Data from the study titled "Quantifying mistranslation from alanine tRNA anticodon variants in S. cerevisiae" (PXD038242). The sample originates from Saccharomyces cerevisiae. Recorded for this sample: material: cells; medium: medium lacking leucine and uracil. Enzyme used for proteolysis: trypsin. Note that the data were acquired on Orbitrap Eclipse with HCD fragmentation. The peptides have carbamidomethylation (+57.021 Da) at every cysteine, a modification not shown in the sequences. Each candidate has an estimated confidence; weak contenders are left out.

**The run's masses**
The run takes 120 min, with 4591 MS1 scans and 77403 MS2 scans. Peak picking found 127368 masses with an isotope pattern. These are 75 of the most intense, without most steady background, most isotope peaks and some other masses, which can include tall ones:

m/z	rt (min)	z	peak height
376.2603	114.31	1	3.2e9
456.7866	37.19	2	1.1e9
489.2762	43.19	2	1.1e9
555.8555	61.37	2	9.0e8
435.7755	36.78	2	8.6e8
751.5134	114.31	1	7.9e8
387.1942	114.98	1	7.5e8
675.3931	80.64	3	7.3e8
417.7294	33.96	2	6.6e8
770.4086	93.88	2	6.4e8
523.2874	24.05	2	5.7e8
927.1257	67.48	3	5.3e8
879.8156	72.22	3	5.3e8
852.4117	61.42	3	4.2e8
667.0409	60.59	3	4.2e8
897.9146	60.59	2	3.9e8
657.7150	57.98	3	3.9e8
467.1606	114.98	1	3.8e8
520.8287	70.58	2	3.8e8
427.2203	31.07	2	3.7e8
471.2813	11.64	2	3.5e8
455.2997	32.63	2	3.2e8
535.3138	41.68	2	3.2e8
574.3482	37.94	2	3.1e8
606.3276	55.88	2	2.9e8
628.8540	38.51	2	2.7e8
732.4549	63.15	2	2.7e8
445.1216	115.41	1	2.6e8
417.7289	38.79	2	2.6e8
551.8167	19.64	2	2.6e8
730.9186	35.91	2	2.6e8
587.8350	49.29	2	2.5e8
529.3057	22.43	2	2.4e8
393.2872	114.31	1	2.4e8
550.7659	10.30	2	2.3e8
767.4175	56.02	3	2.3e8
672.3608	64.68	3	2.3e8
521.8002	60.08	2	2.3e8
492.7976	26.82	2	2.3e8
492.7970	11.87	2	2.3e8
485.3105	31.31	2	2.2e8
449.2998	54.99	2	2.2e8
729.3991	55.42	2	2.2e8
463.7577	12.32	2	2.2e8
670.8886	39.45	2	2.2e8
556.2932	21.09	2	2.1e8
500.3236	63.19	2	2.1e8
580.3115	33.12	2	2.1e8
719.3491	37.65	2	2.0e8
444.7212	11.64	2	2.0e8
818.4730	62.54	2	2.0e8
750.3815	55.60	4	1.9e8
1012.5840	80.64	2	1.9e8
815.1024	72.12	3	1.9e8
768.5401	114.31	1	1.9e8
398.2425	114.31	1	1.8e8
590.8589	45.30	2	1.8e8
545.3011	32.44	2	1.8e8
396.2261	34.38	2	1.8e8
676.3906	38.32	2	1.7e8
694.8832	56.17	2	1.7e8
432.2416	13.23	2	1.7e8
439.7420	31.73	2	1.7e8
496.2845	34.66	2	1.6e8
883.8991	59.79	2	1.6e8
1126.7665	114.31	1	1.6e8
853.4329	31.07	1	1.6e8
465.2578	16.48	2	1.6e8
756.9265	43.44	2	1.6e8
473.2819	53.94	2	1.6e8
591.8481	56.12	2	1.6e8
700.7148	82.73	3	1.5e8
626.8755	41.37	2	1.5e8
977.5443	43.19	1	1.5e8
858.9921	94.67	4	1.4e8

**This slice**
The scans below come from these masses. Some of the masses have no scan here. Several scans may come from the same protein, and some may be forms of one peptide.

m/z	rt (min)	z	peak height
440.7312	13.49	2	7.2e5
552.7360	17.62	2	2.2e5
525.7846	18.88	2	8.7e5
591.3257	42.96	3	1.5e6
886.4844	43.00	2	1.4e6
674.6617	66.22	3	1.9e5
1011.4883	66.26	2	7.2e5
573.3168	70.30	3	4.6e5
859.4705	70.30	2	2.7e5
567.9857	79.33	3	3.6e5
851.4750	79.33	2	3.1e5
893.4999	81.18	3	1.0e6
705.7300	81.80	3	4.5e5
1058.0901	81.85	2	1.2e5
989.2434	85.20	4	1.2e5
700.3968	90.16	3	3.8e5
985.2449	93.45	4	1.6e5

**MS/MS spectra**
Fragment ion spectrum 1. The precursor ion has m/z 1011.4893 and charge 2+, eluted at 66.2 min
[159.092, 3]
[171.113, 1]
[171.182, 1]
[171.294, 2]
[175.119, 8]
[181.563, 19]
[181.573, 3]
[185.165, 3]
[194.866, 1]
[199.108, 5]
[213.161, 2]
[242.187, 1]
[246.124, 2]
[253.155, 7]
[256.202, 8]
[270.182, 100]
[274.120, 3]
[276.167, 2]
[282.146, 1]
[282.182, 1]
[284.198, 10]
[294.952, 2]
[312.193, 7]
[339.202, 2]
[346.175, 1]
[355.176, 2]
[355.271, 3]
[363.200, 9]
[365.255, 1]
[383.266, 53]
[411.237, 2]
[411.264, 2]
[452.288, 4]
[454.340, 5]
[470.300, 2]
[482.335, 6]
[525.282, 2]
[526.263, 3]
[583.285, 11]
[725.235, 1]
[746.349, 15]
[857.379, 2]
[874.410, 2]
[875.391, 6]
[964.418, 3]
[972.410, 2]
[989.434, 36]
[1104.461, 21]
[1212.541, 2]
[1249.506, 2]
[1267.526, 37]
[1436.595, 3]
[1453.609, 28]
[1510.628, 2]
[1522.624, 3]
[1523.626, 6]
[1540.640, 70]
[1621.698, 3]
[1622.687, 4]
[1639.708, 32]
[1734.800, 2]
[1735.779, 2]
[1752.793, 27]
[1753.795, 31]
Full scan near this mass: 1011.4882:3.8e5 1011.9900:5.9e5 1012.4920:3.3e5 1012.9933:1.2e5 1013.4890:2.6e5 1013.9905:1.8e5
Rank 1: VK[+42.0106]LVSWYDNEYGYSTR
Probability correct: 99%
Could also be: nothing close
Source protein: Glyceraldehyde-3-phosphate dehydrogenase 3 (TDH3, P00359) (or a close relative)
Annotation: y1 175.119, y2 276.167, y3 363.200, y4 526.263, y5 583.285, y6 746.349, y7 875.391, y8 989.434, y9 1104.461, y10 1267.526, y11 1453.609, y12 1540.640, y13 1639.708, y14 1752.793, b2 270.182, b3 383.266, b4 482.335, y3-NH3 346.175, y7-H2O 857.379, y8-NH3 972.410, y10-H2O 1249.506, y12-H2O 1522.624, y13-H2O 1621.698, y13-NH3 1622.687, y14-NH3 1735.779, b2-NH3 253.155, b3-H2O 365.255, a2 242.187, a3 355.271, a4 454.340, int LV-CO 185.165, int LV 213.161, int SW-CO 246.124, int K[+42.0106]L-CO 256.202, int SW 274.120, int K[+42.0106]L 284.198, int K[+42.0106]LVS 470.300, immonium W 159.092, y12-H2O isotope 1523.626, y14 isotope 1753.795

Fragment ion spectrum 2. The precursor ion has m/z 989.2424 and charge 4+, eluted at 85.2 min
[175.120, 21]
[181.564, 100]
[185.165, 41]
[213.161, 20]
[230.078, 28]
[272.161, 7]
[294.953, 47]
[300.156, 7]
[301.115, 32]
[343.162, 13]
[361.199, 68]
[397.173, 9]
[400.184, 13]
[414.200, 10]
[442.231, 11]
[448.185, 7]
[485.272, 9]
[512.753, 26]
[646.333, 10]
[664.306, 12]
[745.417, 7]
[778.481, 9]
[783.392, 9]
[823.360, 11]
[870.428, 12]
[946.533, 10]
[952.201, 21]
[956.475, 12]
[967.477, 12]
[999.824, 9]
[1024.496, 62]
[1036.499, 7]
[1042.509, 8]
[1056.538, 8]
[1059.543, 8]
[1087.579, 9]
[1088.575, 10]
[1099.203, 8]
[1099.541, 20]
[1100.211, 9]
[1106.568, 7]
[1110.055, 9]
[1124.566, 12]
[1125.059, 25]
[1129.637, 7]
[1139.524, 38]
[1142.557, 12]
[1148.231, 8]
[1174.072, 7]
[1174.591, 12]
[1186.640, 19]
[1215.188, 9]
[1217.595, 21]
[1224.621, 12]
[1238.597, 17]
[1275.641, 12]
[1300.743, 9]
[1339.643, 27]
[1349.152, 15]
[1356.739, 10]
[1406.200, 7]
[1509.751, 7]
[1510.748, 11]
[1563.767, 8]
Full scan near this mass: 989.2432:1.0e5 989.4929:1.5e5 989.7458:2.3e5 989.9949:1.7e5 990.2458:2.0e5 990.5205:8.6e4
Rank 1: VINDAFGIEEGLM[+15.9949]TTVHSLTATQK[+42.0106]TVDGPSHK[+42.0106]DWR
Probability correct: 40%
Could also be: nothing close
Source protein: Glyceraldehyde-3-phosphate dehydrogenase 3 (TDH3, P00359), if the peptide is right
Annotation: y1 175.120, y2 361.199, y4 646.333, y5 783.392, y6 870.428, y7 967.477, y8 1024.496, y8(2+) 512.753, y9 1139.524, y10 1238.597, y11 1339.643, y12 1509.751, y19(2+) 1124.566, y21(2+) 1224.621, b2 213.161, b4 442.231, b21-H2O(2+) 1099.541, a2 185.165, int ND 230.078, int K[+42.0106]T 272.161, int GIE 300.156, int NDA 301.115, int IND 343.162, int INDA 414.200, int NDAF 448.185, y19(2+) isotope 1125.059, y12 isotope 1510.748

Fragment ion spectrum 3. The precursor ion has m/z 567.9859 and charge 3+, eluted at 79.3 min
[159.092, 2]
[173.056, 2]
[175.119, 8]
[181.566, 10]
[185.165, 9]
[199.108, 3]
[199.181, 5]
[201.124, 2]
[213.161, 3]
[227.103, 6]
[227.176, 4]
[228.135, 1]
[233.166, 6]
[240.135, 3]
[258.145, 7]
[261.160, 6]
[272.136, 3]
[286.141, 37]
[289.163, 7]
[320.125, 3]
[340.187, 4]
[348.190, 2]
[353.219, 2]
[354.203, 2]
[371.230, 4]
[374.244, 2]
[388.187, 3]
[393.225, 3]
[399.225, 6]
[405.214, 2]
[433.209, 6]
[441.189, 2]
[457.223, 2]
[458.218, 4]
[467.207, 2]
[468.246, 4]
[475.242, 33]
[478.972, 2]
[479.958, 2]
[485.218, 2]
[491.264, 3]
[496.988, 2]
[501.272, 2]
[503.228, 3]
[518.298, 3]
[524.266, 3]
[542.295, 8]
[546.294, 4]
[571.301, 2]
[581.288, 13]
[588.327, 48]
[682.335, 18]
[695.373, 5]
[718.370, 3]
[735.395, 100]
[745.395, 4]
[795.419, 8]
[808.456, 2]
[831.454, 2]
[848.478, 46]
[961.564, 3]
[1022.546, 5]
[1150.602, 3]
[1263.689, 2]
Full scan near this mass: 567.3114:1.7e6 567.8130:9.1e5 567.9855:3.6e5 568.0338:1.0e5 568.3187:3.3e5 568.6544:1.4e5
Rank 1: VLPELQGK[+42.0106]LTGMAFR
Probability correct: 99%
Could also be: nothing close
Source protein: Glyceraldehyde-3-phosphate dehydrogenase 3 (TDH3, P00359) (or a close relative)
Annotation: y1 175.119, y3 393.225, y4 524.266, y5 581.288, y6 682.335, y7 795.419, y9 1022.546, y10 1150.602, y11 1263.689, y13(2+) 745.395, b2 213.161, a2 185.165
Probably mixed in: GDILFLWNR, 2+, precursor 567.31. Ions: b2 173.056, b3 286.141, y2 289.163, b4 399.225, y3 475.242, b5 546.294, y4 588.327, y5 735.395, y6 848.478, y7 961.564

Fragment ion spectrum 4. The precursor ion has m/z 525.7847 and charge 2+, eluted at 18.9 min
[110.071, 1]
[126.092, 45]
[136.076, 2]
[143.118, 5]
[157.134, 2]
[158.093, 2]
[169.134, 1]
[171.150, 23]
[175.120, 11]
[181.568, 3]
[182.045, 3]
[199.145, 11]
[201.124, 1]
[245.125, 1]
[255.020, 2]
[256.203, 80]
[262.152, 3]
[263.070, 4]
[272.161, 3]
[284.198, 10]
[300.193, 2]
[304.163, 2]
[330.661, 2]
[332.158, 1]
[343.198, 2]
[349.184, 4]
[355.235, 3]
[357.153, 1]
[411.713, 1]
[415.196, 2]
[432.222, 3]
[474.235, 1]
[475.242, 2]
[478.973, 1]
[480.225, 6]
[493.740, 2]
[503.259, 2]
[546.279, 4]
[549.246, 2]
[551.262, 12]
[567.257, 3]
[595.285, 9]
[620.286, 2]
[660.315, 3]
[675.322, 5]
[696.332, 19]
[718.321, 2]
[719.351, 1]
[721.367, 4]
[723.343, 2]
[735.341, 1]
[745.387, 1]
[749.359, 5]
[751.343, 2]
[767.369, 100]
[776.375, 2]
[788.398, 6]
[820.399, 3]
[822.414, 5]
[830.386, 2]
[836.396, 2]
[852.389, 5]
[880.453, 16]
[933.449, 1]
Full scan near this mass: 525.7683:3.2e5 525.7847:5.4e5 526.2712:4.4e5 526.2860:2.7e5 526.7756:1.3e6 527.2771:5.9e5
Rank 1: K[+42.0106]IATYQER
Probability correct: 99%
Could also be: nothing close
Source protein: Glyceraldehyde-3-phosphate dehydrogenase 3 (TDH3, P00359) (or a close relative)
Annotation: y1 175.120, y2 304.163, y3 432.222, y4 595.285, y5 696.332, y6 767.369, y7 880.453, b2 284.198, b3 355.235, y1-NH3 158.093, y3-NH3 415.196, y6-H2O 749.359, a1 143.118, a2 256.203, immonium K(ac)-NH3 126.092, immonium Y 136.076

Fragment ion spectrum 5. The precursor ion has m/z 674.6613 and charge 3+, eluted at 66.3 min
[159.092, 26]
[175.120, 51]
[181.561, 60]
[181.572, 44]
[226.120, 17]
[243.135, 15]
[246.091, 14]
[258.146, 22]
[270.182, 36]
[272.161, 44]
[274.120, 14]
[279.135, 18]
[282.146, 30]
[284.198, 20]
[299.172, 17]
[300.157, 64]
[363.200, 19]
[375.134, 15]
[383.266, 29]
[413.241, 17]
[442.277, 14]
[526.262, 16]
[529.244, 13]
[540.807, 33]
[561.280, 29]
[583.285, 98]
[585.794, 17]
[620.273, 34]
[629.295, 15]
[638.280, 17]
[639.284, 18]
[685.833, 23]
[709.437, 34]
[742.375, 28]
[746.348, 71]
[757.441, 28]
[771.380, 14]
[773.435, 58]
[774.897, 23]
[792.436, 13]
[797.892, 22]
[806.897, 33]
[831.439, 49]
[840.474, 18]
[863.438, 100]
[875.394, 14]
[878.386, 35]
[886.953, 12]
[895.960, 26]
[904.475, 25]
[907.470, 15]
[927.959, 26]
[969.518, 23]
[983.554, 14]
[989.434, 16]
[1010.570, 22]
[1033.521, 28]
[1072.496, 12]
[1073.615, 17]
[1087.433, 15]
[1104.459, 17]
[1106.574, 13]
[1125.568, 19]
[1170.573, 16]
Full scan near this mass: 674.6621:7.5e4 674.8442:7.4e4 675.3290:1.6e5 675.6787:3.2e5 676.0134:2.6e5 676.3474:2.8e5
The same neutral mass as scan 1, at another charge and at about the same time. Recurring here: that scan's y1, y3, y4, y5, y6, y7, y8 and y9.
Rank 1: VK[+42.0106]LVSWYDNEYGYSTR
Probability correct: 99%
Could also be: nothing close
Source protein: Glyceraldehyde-3-phosphate dehydrogenase 3 (TDH3, P00359) (or a close relative)
Annotation: y1 175.120, y3 363.200, y4 526.262, y5 583.285, y6 746.348, y7 875.394, y8 989.434, y9 1104.459, b2 270.182, b3 383.266, y9-NH3 1087.433, immonium W 159.092

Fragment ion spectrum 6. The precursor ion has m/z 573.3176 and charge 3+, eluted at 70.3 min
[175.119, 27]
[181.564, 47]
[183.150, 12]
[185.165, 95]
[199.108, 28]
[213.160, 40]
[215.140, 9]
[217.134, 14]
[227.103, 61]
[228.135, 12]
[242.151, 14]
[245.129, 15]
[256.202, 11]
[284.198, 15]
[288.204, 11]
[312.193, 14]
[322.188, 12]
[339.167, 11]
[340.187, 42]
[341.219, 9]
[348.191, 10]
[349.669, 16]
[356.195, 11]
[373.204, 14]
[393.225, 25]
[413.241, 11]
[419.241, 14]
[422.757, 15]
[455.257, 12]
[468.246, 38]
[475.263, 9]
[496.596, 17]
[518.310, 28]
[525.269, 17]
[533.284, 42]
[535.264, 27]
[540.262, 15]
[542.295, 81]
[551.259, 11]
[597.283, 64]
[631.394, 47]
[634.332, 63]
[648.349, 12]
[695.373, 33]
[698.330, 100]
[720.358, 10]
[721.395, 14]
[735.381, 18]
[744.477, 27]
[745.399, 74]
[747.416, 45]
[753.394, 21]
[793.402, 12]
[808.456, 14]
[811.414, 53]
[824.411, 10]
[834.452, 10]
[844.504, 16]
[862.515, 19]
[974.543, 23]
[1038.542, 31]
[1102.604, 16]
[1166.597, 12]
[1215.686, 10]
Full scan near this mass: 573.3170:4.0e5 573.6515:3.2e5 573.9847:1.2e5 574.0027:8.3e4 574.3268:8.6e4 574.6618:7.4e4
Relative to scan 3, this peptide measures about 16.00 Da heavier. Shared peaks include scan 3's b2, y1 and y3. Shifted by that mass: scan 3's y4 to 540.262, y5 to 597.283, y6 to 698.330, y7 to 811.414, y9 to 1038.542.
Rank 1: VLPELQGK[+42.0106]LTGM[+15.9949]AFR
Probability correct: 99%
Could also be: nothing close
Source protein: Glyceraldehyde-3-phosphate dehydrogenase 3 (TDH3, P00359) (or a close relative)
Annotation: y1 175.119, y2 322.188, y3 393.225, y4 540.262, y5 597.283, y6 698.330, y6(2+) 349.669, y7 811.414, y9 1038.542, y10 1166.597, y13(2+) 753.394, b2 213.160, y5-CH4SO 533.284, y6-CH4SO 634.332, y7-CH4SO 747.416, y7-H2O 793.402, y9-CH4SO 974.543, y10-CH4SO 1102.604, y11-CH4SO 1215.686, y13-CH4SO(2+) 721.395, a2 185.165, int LPE 340.187, int GK[+42.0106]L 341.219, int QGK[+42.0106] 356.195, int PELQ 468.246, int PELQG 525.269, int PELQGK[+42.0106] 695.373

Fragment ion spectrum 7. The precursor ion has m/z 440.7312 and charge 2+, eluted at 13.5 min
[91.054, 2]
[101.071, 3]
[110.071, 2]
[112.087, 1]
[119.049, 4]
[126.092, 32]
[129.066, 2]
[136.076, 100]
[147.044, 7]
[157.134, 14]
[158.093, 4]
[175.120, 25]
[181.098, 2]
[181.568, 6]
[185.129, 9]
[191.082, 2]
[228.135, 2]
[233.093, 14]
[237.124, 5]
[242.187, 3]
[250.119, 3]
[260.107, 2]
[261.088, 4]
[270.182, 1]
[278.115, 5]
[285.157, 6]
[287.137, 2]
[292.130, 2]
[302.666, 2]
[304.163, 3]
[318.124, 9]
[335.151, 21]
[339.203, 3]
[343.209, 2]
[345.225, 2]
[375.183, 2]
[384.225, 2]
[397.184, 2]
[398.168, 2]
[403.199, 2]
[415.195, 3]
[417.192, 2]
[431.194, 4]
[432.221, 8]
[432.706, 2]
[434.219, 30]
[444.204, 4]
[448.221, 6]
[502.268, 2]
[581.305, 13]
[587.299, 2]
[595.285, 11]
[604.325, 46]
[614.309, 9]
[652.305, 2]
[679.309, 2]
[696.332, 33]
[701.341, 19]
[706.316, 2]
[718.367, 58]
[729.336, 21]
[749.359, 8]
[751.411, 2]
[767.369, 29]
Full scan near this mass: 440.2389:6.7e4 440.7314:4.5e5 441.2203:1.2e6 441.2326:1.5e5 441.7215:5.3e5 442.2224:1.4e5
Relative to scan 4, this peptide measures about 170.11 Da lighter. Recurring here: that scan's y1, y2, y3, y4, y5 and y6. Moved by the same mass: scan 4's b3 to 185.129 (b2 here).
Rank 1: IATYQER
Probability correct: 99%
Could also be: nothing close
Source protein: Glyceraldehyde-3-phosphate dehydrogenase 3 (TDH3, P00359) (or a close relative)
Annotation: y1 175.120, y2 304.163, y3 432.221, y4 595.285, y5 696.332, y6 767.369, b2 185.129, y1-NH3 158.093, y2-NH3 287.137, y3-NH3 415.195, y5-NH3 679.309, y6-H2O 749.359, y6-H2O(2+) 375.183, a2 157.134, immonium Q 101.071, immonium R-NH3 112.087, immonium Y 136.076

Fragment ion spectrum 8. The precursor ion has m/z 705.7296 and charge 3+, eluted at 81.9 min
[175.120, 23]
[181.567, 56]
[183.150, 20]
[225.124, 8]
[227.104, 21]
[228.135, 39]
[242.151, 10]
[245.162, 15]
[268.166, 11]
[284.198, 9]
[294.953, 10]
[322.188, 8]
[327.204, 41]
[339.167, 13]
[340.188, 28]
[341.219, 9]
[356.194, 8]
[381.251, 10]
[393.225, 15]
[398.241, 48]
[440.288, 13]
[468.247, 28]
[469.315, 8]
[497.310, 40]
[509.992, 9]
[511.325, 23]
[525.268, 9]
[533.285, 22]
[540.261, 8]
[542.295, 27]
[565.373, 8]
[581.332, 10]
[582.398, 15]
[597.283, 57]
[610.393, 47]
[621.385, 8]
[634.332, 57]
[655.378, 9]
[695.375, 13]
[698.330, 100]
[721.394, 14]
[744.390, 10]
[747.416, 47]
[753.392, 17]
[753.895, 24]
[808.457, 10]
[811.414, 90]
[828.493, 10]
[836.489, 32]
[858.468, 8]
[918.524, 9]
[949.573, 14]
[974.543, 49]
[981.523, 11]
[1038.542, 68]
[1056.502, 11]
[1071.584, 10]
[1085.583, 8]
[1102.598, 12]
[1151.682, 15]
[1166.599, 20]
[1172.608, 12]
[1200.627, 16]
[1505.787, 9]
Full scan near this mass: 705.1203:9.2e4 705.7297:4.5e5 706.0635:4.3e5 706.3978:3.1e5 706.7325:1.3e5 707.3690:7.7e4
Relative to scan 6, the neutral mass is about 397.24 Da heavier. The peaks in common include that scan's y3, y4, y5, y6, y7, y9, y10 and y13(2+). Shifted by that mass: that scan's b2 to 610.393 (b6 here).
Rank 1: AVGK[+42.0106]VLPELQGK[+42.0106]LTGM[+15.9949]AFR
Probability correct: 90%
Could also be: nothing close
Source protein: Glyceraldehyde-3-phosphate dehydrogenase 3 (TDH3, P00359) (or a close relative)
Annotation: y1 175.120, y2 322.188, y3 393.225, y4 540.261, y5 597.283, y6 698.330, y7 811.414, y8 981.523, y9 1038.542, y10 1166.599, y13 1505.787, y13(2+) 753.392, b3 228.135, b4 398.241, b5 497.310, b6 610.393, b8 836.489, b9 949.573, y5-CH4SO 533.285, y6-CH4SO 634.332, y7-CH4SO 747.416, y9-CH4SO 974.543, y10-CH4SO 1102.598, y13-CH4SO(2+) 721.394, y13-H2O(2+) 744.390, a5 469.315, a6 582.398, int PE 227.104, int LQ 242.151, int K[+42.0106]L 284.198, int VGK[+42.0106] 327.204, int LPE 340.188, int GK[+42.0106]L 341.219, int QGK[+42.0106] 356.194, int GK[+42.0106]VL 440.288, int PELQ 468.247, int PELQG 525.268, int PELQGK[+42.0106] 695.375, y13(2+) isotope 753.895

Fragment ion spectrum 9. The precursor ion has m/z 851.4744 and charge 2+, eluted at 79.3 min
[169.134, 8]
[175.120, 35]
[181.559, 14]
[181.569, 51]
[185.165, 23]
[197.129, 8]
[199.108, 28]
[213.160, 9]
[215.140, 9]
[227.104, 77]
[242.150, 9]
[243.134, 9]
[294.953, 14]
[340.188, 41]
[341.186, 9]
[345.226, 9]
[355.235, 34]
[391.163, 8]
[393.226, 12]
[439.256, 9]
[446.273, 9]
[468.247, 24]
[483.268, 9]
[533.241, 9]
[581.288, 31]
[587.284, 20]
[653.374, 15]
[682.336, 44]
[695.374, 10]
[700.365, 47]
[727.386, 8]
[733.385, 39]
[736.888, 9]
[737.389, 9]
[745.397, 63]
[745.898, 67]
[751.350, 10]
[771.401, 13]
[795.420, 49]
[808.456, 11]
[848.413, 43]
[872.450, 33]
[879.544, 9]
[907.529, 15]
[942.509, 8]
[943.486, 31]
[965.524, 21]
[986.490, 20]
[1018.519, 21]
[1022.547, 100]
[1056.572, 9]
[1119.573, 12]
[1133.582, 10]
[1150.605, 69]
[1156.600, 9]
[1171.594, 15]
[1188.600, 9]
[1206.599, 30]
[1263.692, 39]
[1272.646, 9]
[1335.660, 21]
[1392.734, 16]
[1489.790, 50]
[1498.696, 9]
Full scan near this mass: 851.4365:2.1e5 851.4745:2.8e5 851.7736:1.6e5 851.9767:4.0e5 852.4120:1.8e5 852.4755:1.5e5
The same neutral mass as scan 3, at another charge and at about the same time. The peaks in common include scan 3's y3, y5, y6, y7, y9, y10, y11 and y13(2+).
Rank 1: VLPELQGK[+42.0106]LTGMAFR
Probability correct: 99%
Could also be: nothing close
Source protein: Glyceraldehyde-3-phosphate dehydrogenase 3 (TDH3, P00359) (or a close relative)
Annotation: y1 175.120, y3 393.226, y5 581.288, y6 682.336, y7 795.420, y8 965.524, y8(2+) 483.268, y9 1022.547, y10 1150.605, y11 1263.692, y12 1392.734, y13 1489.790, y13(2+) 745.397, b2 213.160, b4 439.256, b8 907.529, y10-NH3 1133.582, y13-NH3(2+) 736.888, a2 185.165, int LT-H2O 197.129, int PE-CO 199.108, int LT 215.140, int PE 227.104, int LQ 242.150, int EL 243.134, int LPE 340.188, int PELQ 468.247, int PELQGK[+42.0106] 695.374, y13-NH3(2+) isotope 737.389, y13(2+) isotope 745.898

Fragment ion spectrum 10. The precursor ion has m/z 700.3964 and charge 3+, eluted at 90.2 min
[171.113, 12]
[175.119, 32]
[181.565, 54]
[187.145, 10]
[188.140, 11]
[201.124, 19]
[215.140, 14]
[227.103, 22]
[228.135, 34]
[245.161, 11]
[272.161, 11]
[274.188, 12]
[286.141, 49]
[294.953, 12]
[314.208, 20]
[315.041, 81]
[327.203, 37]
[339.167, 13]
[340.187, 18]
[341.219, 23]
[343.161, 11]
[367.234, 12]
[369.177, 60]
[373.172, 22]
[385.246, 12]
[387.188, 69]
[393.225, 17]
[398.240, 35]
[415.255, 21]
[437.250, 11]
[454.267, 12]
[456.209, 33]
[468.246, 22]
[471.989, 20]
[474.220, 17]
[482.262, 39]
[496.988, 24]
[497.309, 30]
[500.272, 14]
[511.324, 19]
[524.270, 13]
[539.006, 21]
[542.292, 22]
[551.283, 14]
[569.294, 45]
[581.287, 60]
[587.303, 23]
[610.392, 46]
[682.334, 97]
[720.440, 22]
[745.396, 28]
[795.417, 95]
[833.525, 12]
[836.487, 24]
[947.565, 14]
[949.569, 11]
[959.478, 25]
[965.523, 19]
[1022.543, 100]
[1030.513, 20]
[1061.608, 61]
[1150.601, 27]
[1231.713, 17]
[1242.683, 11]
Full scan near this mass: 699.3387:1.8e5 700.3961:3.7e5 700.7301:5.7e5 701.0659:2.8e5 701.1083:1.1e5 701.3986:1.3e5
Against scan 8, the neutral mass is about 16.00 Da lighter. Shared peaks include that scan's b3, b4, b5, b6, b8, b9, y1 and y3. Moved by the same mass: scan 8's y4 to 524.270, y5 to 581.287, y6 to 682.334, y7 to 795.417, y8 to 965.523.
Rank 1: AVGK[+42.0106]VLPELQGK[+42.0106]LTGMAFR
Probability correct: 90%
Could also be: nothing close
Source protein: Glyceraldehyde-3-phosphate dehydrogenase 3 (TDH3, P00359) (or a close relative)
Annotation: y1 175.119, y3 393.225, y4 524.270, y5 581.287, y6 682.334, y7 795.417, y8 965.523, y9 1022.543, y10 1150.601, y13(2+) 745.396, b2 171.113, b3 228.135, b4 398.240, b5 497.309, b6 610.392, b8 836.487, b9 949.569, int LTG 272.161, int VGK[+42.0106] 327.203, int LPE 340.187, int GK[+42.0106]L 341.219, int K[+42.0106]LT-H2O 367.234, int K[+42.0106]LT 385.246, int PELQ 468.246

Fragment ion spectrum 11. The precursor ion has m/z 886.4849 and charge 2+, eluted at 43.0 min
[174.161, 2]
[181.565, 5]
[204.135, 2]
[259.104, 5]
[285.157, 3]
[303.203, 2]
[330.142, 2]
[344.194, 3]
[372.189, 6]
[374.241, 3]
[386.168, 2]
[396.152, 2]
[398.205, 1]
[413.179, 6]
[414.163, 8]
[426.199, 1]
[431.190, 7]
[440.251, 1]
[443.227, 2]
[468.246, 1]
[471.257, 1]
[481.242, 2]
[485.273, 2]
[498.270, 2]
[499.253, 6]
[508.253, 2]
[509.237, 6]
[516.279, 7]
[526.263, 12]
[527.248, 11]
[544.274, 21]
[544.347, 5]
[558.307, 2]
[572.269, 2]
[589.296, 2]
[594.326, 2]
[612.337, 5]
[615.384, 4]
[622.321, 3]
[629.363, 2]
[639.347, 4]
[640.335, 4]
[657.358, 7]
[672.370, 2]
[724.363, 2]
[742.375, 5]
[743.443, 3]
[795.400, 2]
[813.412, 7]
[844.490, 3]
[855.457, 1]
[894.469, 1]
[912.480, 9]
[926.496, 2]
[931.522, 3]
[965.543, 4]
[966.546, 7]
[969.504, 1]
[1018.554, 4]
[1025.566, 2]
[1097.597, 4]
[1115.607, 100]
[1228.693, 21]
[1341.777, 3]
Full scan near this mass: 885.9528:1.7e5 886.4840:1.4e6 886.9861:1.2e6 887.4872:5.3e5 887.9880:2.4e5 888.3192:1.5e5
Rank 1: TASGNIIPSSTGAAK[+42.0106]AVGK
Probability correct: 99%
Could also be: nothing close
Source protein: Glyceraldehyde-3-phosphate dehydrogenase 3 (TDH3, P00359) (or a close relative)
Annotation: y2 204.135, y3 303.203, y4 374.241, y5 544.347, y6 615.384, y8 743.443, y9 844.490, y10 931.522, y11 1018.554, y12 1115.607, y12(2+) 558.307, y13 1228.693, y14 1341.777, b5 431.190, b6 544.274, b7 657.358, y12-H2O 1097.597, b5-H2O 413.179, b5-NH3 414.163, b6-H2O 526.263, b6-NH3 527.248, b7-H2O 639.347, b7-NH3 640.335, a6 516.279, a7 629.363, int SGN 259.104, int GNI 285.157, int ASGN 330.142, int SGNI 372.189

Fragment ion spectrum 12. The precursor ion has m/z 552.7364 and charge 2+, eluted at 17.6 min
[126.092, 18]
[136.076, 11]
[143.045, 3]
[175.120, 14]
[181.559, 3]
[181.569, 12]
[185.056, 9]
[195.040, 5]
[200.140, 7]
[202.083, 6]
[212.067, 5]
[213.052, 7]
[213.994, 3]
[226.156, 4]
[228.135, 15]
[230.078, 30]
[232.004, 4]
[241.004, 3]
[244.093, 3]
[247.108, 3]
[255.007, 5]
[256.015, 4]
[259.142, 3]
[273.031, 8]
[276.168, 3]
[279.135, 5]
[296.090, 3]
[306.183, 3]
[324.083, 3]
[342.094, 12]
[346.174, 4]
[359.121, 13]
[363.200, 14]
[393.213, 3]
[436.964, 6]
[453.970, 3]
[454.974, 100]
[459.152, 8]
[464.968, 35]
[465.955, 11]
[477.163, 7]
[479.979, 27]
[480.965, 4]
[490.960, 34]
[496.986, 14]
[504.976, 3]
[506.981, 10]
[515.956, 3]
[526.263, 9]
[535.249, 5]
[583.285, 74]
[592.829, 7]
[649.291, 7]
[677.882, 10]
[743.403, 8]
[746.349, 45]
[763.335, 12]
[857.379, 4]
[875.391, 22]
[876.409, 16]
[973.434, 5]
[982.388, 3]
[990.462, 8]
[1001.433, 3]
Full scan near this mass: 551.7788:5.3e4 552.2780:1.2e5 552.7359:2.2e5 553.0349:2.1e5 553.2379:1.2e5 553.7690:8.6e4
Relative to scan 5, the neutral mass is about 917.50 Da lighter. The peaks in common include that scan's y1, y3, y4, y5, y6 and y7.
Rank 1: DNEYGYSTR
Probability correct: 99%
Could also be: nothing close
Source protein: Glyceraldehyde-3-phosphate dehydrogenase 3 (TDH3, P00359) (or a close relative)
Annotation: y1 175.120, y2 276.168, y3 363.200, y4 526.263, y5 583.285, y6 746.349, y7 875.391, b2 230.078, b3 359.121, y2-NH3 259.142, y3-NH3 346.174, y7-H2O 857.379, b2-H2O 212.067, b2-NH3 213.052, b3-NH3 342.094, a2 202.083, immonium Y 136.076

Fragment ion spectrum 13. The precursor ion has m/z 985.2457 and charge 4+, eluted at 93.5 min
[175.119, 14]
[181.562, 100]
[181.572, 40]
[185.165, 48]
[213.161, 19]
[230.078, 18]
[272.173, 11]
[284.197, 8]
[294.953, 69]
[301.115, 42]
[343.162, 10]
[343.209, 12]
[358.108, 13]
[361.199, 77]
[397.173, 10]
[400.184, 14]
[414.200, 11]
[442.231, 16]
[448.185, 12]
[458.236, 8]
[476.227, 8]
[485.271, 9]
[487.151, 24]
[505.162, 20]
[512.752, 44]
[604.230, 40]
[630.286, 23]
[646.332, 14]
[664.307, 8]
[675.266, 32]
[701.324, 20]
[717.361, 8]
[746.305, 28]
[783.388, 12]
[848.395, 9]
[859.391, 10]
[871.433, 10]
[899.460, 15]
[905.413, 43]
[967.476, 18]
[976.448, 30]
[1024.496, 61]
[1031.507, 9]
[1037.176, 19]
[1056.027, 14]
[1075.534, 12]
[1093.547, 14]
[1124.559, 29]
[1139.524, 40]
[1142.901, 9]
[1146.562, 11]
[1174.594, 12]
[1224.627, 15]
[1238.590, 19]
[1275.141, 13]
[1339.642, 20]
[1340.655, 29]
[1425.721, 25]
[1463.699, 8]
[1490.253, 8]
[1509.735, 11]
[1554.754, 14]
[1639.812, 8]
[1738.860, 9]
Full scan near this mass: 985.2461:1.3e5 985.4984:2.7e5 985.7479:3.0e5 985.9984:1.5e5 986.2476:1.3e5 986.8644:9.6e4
Rank 1: VINDAFGIEEGLMTTVHSLTATQK[+42.0106]TVDGPSHK[+42.0106]DWR
Probability correct: 85%
Could also be: nothing close
Source protein: Glyceraldehyde-3-phosphate dehydrogenase 3 (TDH3, P00359)
Annotation: y1 175.119, y2 361.199, y3 476.227, y4 646.332, y5 783.388, y7 967.476, y8 1024.496, y8(2+) 512.752, y9 1139.524, y10 1238.590, y11 1339.642, y12 1509.735, y14 1738.860, y18(2+) 1056.027, y19(2+) 1124.559, y21(2+) 1224.627, y22(2+) 1275.141, y23(2+) 1340.655, y25(2+) 1425.721, y26(2+) 1490.253, y27(2+) 1554.754, y29(2+) 1639.812, y29(3+) 1093.547, b2 213.161, b4 442.231, b7 717.361, a2 185.165, int ND 230.078, int NDA 301.115, int IND 343.162, int INDA 414.200, int NDAF 448.185

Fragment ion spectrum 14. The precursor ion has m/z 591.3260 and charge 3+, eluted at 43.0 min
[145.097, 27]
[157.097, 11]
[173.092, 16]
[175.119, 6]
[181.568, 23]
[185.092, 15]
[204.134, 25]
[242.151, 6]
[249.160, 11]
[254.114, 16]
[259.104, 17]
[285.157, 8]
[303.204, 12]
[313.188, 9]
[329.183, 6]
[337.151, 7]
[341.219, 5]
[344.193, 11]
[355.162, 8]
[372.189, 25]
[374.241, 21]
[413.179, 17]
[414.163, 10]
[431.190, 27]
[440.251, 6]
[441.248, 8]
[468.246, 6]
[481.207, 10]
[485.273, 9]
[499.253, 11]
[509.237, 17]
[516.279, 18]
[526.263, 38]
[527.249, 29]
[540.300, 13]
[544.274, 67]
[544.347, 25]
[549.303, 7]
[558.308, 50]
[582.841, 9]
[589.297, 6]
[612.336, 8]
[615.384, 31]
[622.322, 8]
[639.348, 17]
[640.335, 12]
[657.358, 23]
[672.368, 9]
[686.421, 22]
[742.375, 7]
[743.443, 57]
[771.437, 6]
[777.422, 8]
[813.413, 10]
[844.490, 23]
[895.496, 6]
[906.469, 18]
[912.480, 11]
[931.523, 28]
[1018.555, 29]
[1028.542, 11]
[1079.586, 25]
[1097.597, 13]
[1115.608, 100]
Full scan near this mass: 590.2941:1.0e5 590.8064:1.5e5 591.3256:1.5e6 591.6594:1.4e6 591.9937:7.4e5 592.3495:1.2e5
The same neutral mass as scan 11, at another charge and at about the same time. The peaks in common include that scan's y5, y6, y8, y9, y10, y11, y12 and y12(2+).
Rank 1: TASGNIIPSSTGAAK[+42.0106]AVGK
Probability correct: 99%
Could also be: nothing close
Source protein: Glyceraldehyde-3-phosphate dehydrogenase 3 (TDH3, P00359) (or a close relative)
Annotation: y2 204.134, y3 303.204, y4 374.241, y5 544.347, y6 615.384, y7 686.421, y8 743.443, y9 844.490, y10 931.523, y11 1018.555, y12 1115.608, y12(2+) 558.308, b2 173.092, b5 431.190, b6 544.274, b7 657.358, y12-H2O 1097.597, y12-H2O(2+) 549.303, b5-H2O 413.179, b5-NH3 414.163, b6-H2O 526.263, b6-NH3 527.249, b7-H2O 639.348, b7-NH3 640.335, a2 145.097, a6 516.279, int VG 157.097, int PS 185.092, int AK[+42.0106] 242.151, int SGN 259.104, int GNI 285.157, int AAK[+42.0106] 313.188, int NII 341.219, int SGNI 372.189

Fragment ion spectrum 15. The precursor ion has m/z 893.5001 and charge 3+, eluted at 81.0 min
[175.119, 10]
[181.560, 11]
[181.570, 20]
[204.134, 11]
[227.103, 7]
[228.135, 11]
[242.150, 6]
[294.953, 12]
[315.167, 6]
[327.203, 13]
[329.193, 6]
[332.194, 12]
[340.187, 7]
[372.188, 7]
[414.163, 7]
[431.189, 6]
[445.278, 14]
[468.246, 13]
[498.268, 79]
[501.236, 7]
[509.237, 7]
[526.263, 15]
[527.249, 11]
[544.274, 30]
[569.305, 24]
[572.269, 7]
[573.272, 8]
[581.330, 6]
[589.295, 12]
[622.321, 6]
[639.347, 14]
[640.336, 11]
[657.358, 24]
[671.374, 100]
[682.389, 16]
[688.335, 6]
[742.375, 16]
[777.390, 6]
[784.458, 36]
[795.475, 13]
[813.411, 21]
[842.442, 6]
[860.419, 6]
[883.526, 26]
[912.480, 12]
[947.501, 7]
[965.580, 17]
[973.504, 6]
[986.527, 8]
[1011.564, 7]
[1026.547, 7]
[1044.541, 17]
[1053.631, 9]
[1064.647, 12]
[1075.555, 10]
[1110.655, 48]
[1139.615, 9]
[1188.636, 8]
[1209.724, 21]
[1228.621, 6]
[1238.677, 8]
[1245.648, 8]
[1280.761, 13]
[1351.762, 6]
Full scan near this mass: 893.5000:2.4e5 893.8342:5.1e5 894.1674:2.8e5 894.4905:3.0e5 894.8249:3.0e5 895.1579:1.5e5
Against scan 14, the neutral mass is about 906.52 Da heavier. The peaks in common include scan 14's b5, b6, b7 and y2. Moved by the same mass, divided by the ion's charge: scan 14's y3 to 1209.724 (y11 here), y4 to 1280.761 (y12 here), y12(2+) to 1011.564 (y20(2+) here).
Rank 1: TASGNIIPSSTGAAK[+42.0106]AVGK[+42.0106]VLPELQGK
Probability correct: 90%
Could also be: nothing close
Source protein: Glyceraldehyde-3-phosphate dehydrogenase 3 (TDH3, P00359) (or a close relative)
Annotation: y2 204.134, y3 332.194, y4 445.278, y6 671.374, y7 784.458, y8 883.526, y9 1053.631, y10 1110.655, y11 1209.724, y12 1280.761, y20(2+) 1011.564, b5 431.189, b6 544.274, b7 657.358, b14 1228.621, y3-NH3 315.167, b5-NH3 414.163, b6-H2O 526.263, b6-NH3 527.249, b7-H2O 639.347, b7-NH3 640.336, int PE 227.103, int NI 228.135, int AK[+42.0106] 242.150, int VGK[+42.0106] 327.203, int LPE 340.187, int SGNI 372.188, int PELQ 468.246

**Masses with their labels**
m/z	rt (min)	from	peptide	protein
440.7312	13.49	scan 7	IATYQER	TDH3 (or a close relative)
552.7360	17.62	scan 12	DNEYGYSTR	TDH3 (or a close relative)
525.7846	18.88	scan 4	K[+42.0106]IATYQER	TDH3 (or a close relative)
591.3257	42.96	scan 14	TASGNIIPSSTGAAK[+42.0106]AVGK	TDH3 (or a close relative)
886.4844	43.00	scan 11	TASGNIIPSSTGAAK[+42.0106]AVGK	TDH3 (or a close relative)
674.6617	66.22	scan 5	VK[+42.0106]LVSWYDNEYGYSTR	TDH3 (or a close relative)
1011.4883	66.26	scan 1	VK[+42.0106]LVSWYDNEYGYSTR	TDH3 (or a close relative)
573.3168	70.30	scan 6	VLPELQGK[+42.0106]LTGM[+15.9949]AFR	TDH3 (or a close relative)
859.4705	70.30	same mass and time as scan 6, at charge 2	VLPELQGK[+42.0106]LTGM[+15.9949]AFR	TDH3 (or a close relative)
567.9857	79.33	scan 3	VLPELQGK[+42.0106]LTGMAFR	TDH3 (or a close relative)
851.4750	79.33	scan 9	VLPELQGK[+42.0106]LTGMAFR	TDH3 (or a close relative)
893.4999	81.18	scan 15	TASGNIIPSSTGAAK[+42.0106]AVGK[+42.0106]VLPELQGK	TDH3 (or a close relative)
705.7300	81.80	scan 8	AVGK[+42.0106]VLPELQGK[+42.0106]LTGM[+15.9949]AFR	TDH3 (or a close relative)
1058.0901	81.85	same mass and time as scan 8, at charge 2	AVGK[+42.0106]VLPELQGK[+42.0106]LTGM[+15.9949]AFR	TDH3 (or a close relative)
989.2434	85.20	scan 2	VINDAFGIEEGLM[+15.9949]TTVHSLTATQK[+42.0106]TVDGPSHK[+42.0106]DWR (only a guess)	TDH3, if the peptide is right
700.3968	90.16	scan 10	AVGK[+42.0106]VLPELQGK[+42.0106]LTGMAFR	TDH3 (or a close relative)
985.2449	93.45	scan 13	VINDAFGIEEGLMTTVHSLTATQK[+42.0106]TVDGPSHK[+42.0106]DWR	TDH3

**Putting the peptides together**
- Scans 1, 3, 4, 5, 6, 7, 8, 9, 10, 11, 12, 13, 14 and 15: 9 peptides of Glyceraldehyde-3-phosphate dehydrogenase 3 (TDH3, P00359). These scans cover residues 71-78, 161-195, 199-232 and 306-321 of its 332 residues. 8 of the peptides could also come from a close relative. Scan 2 may belong here too.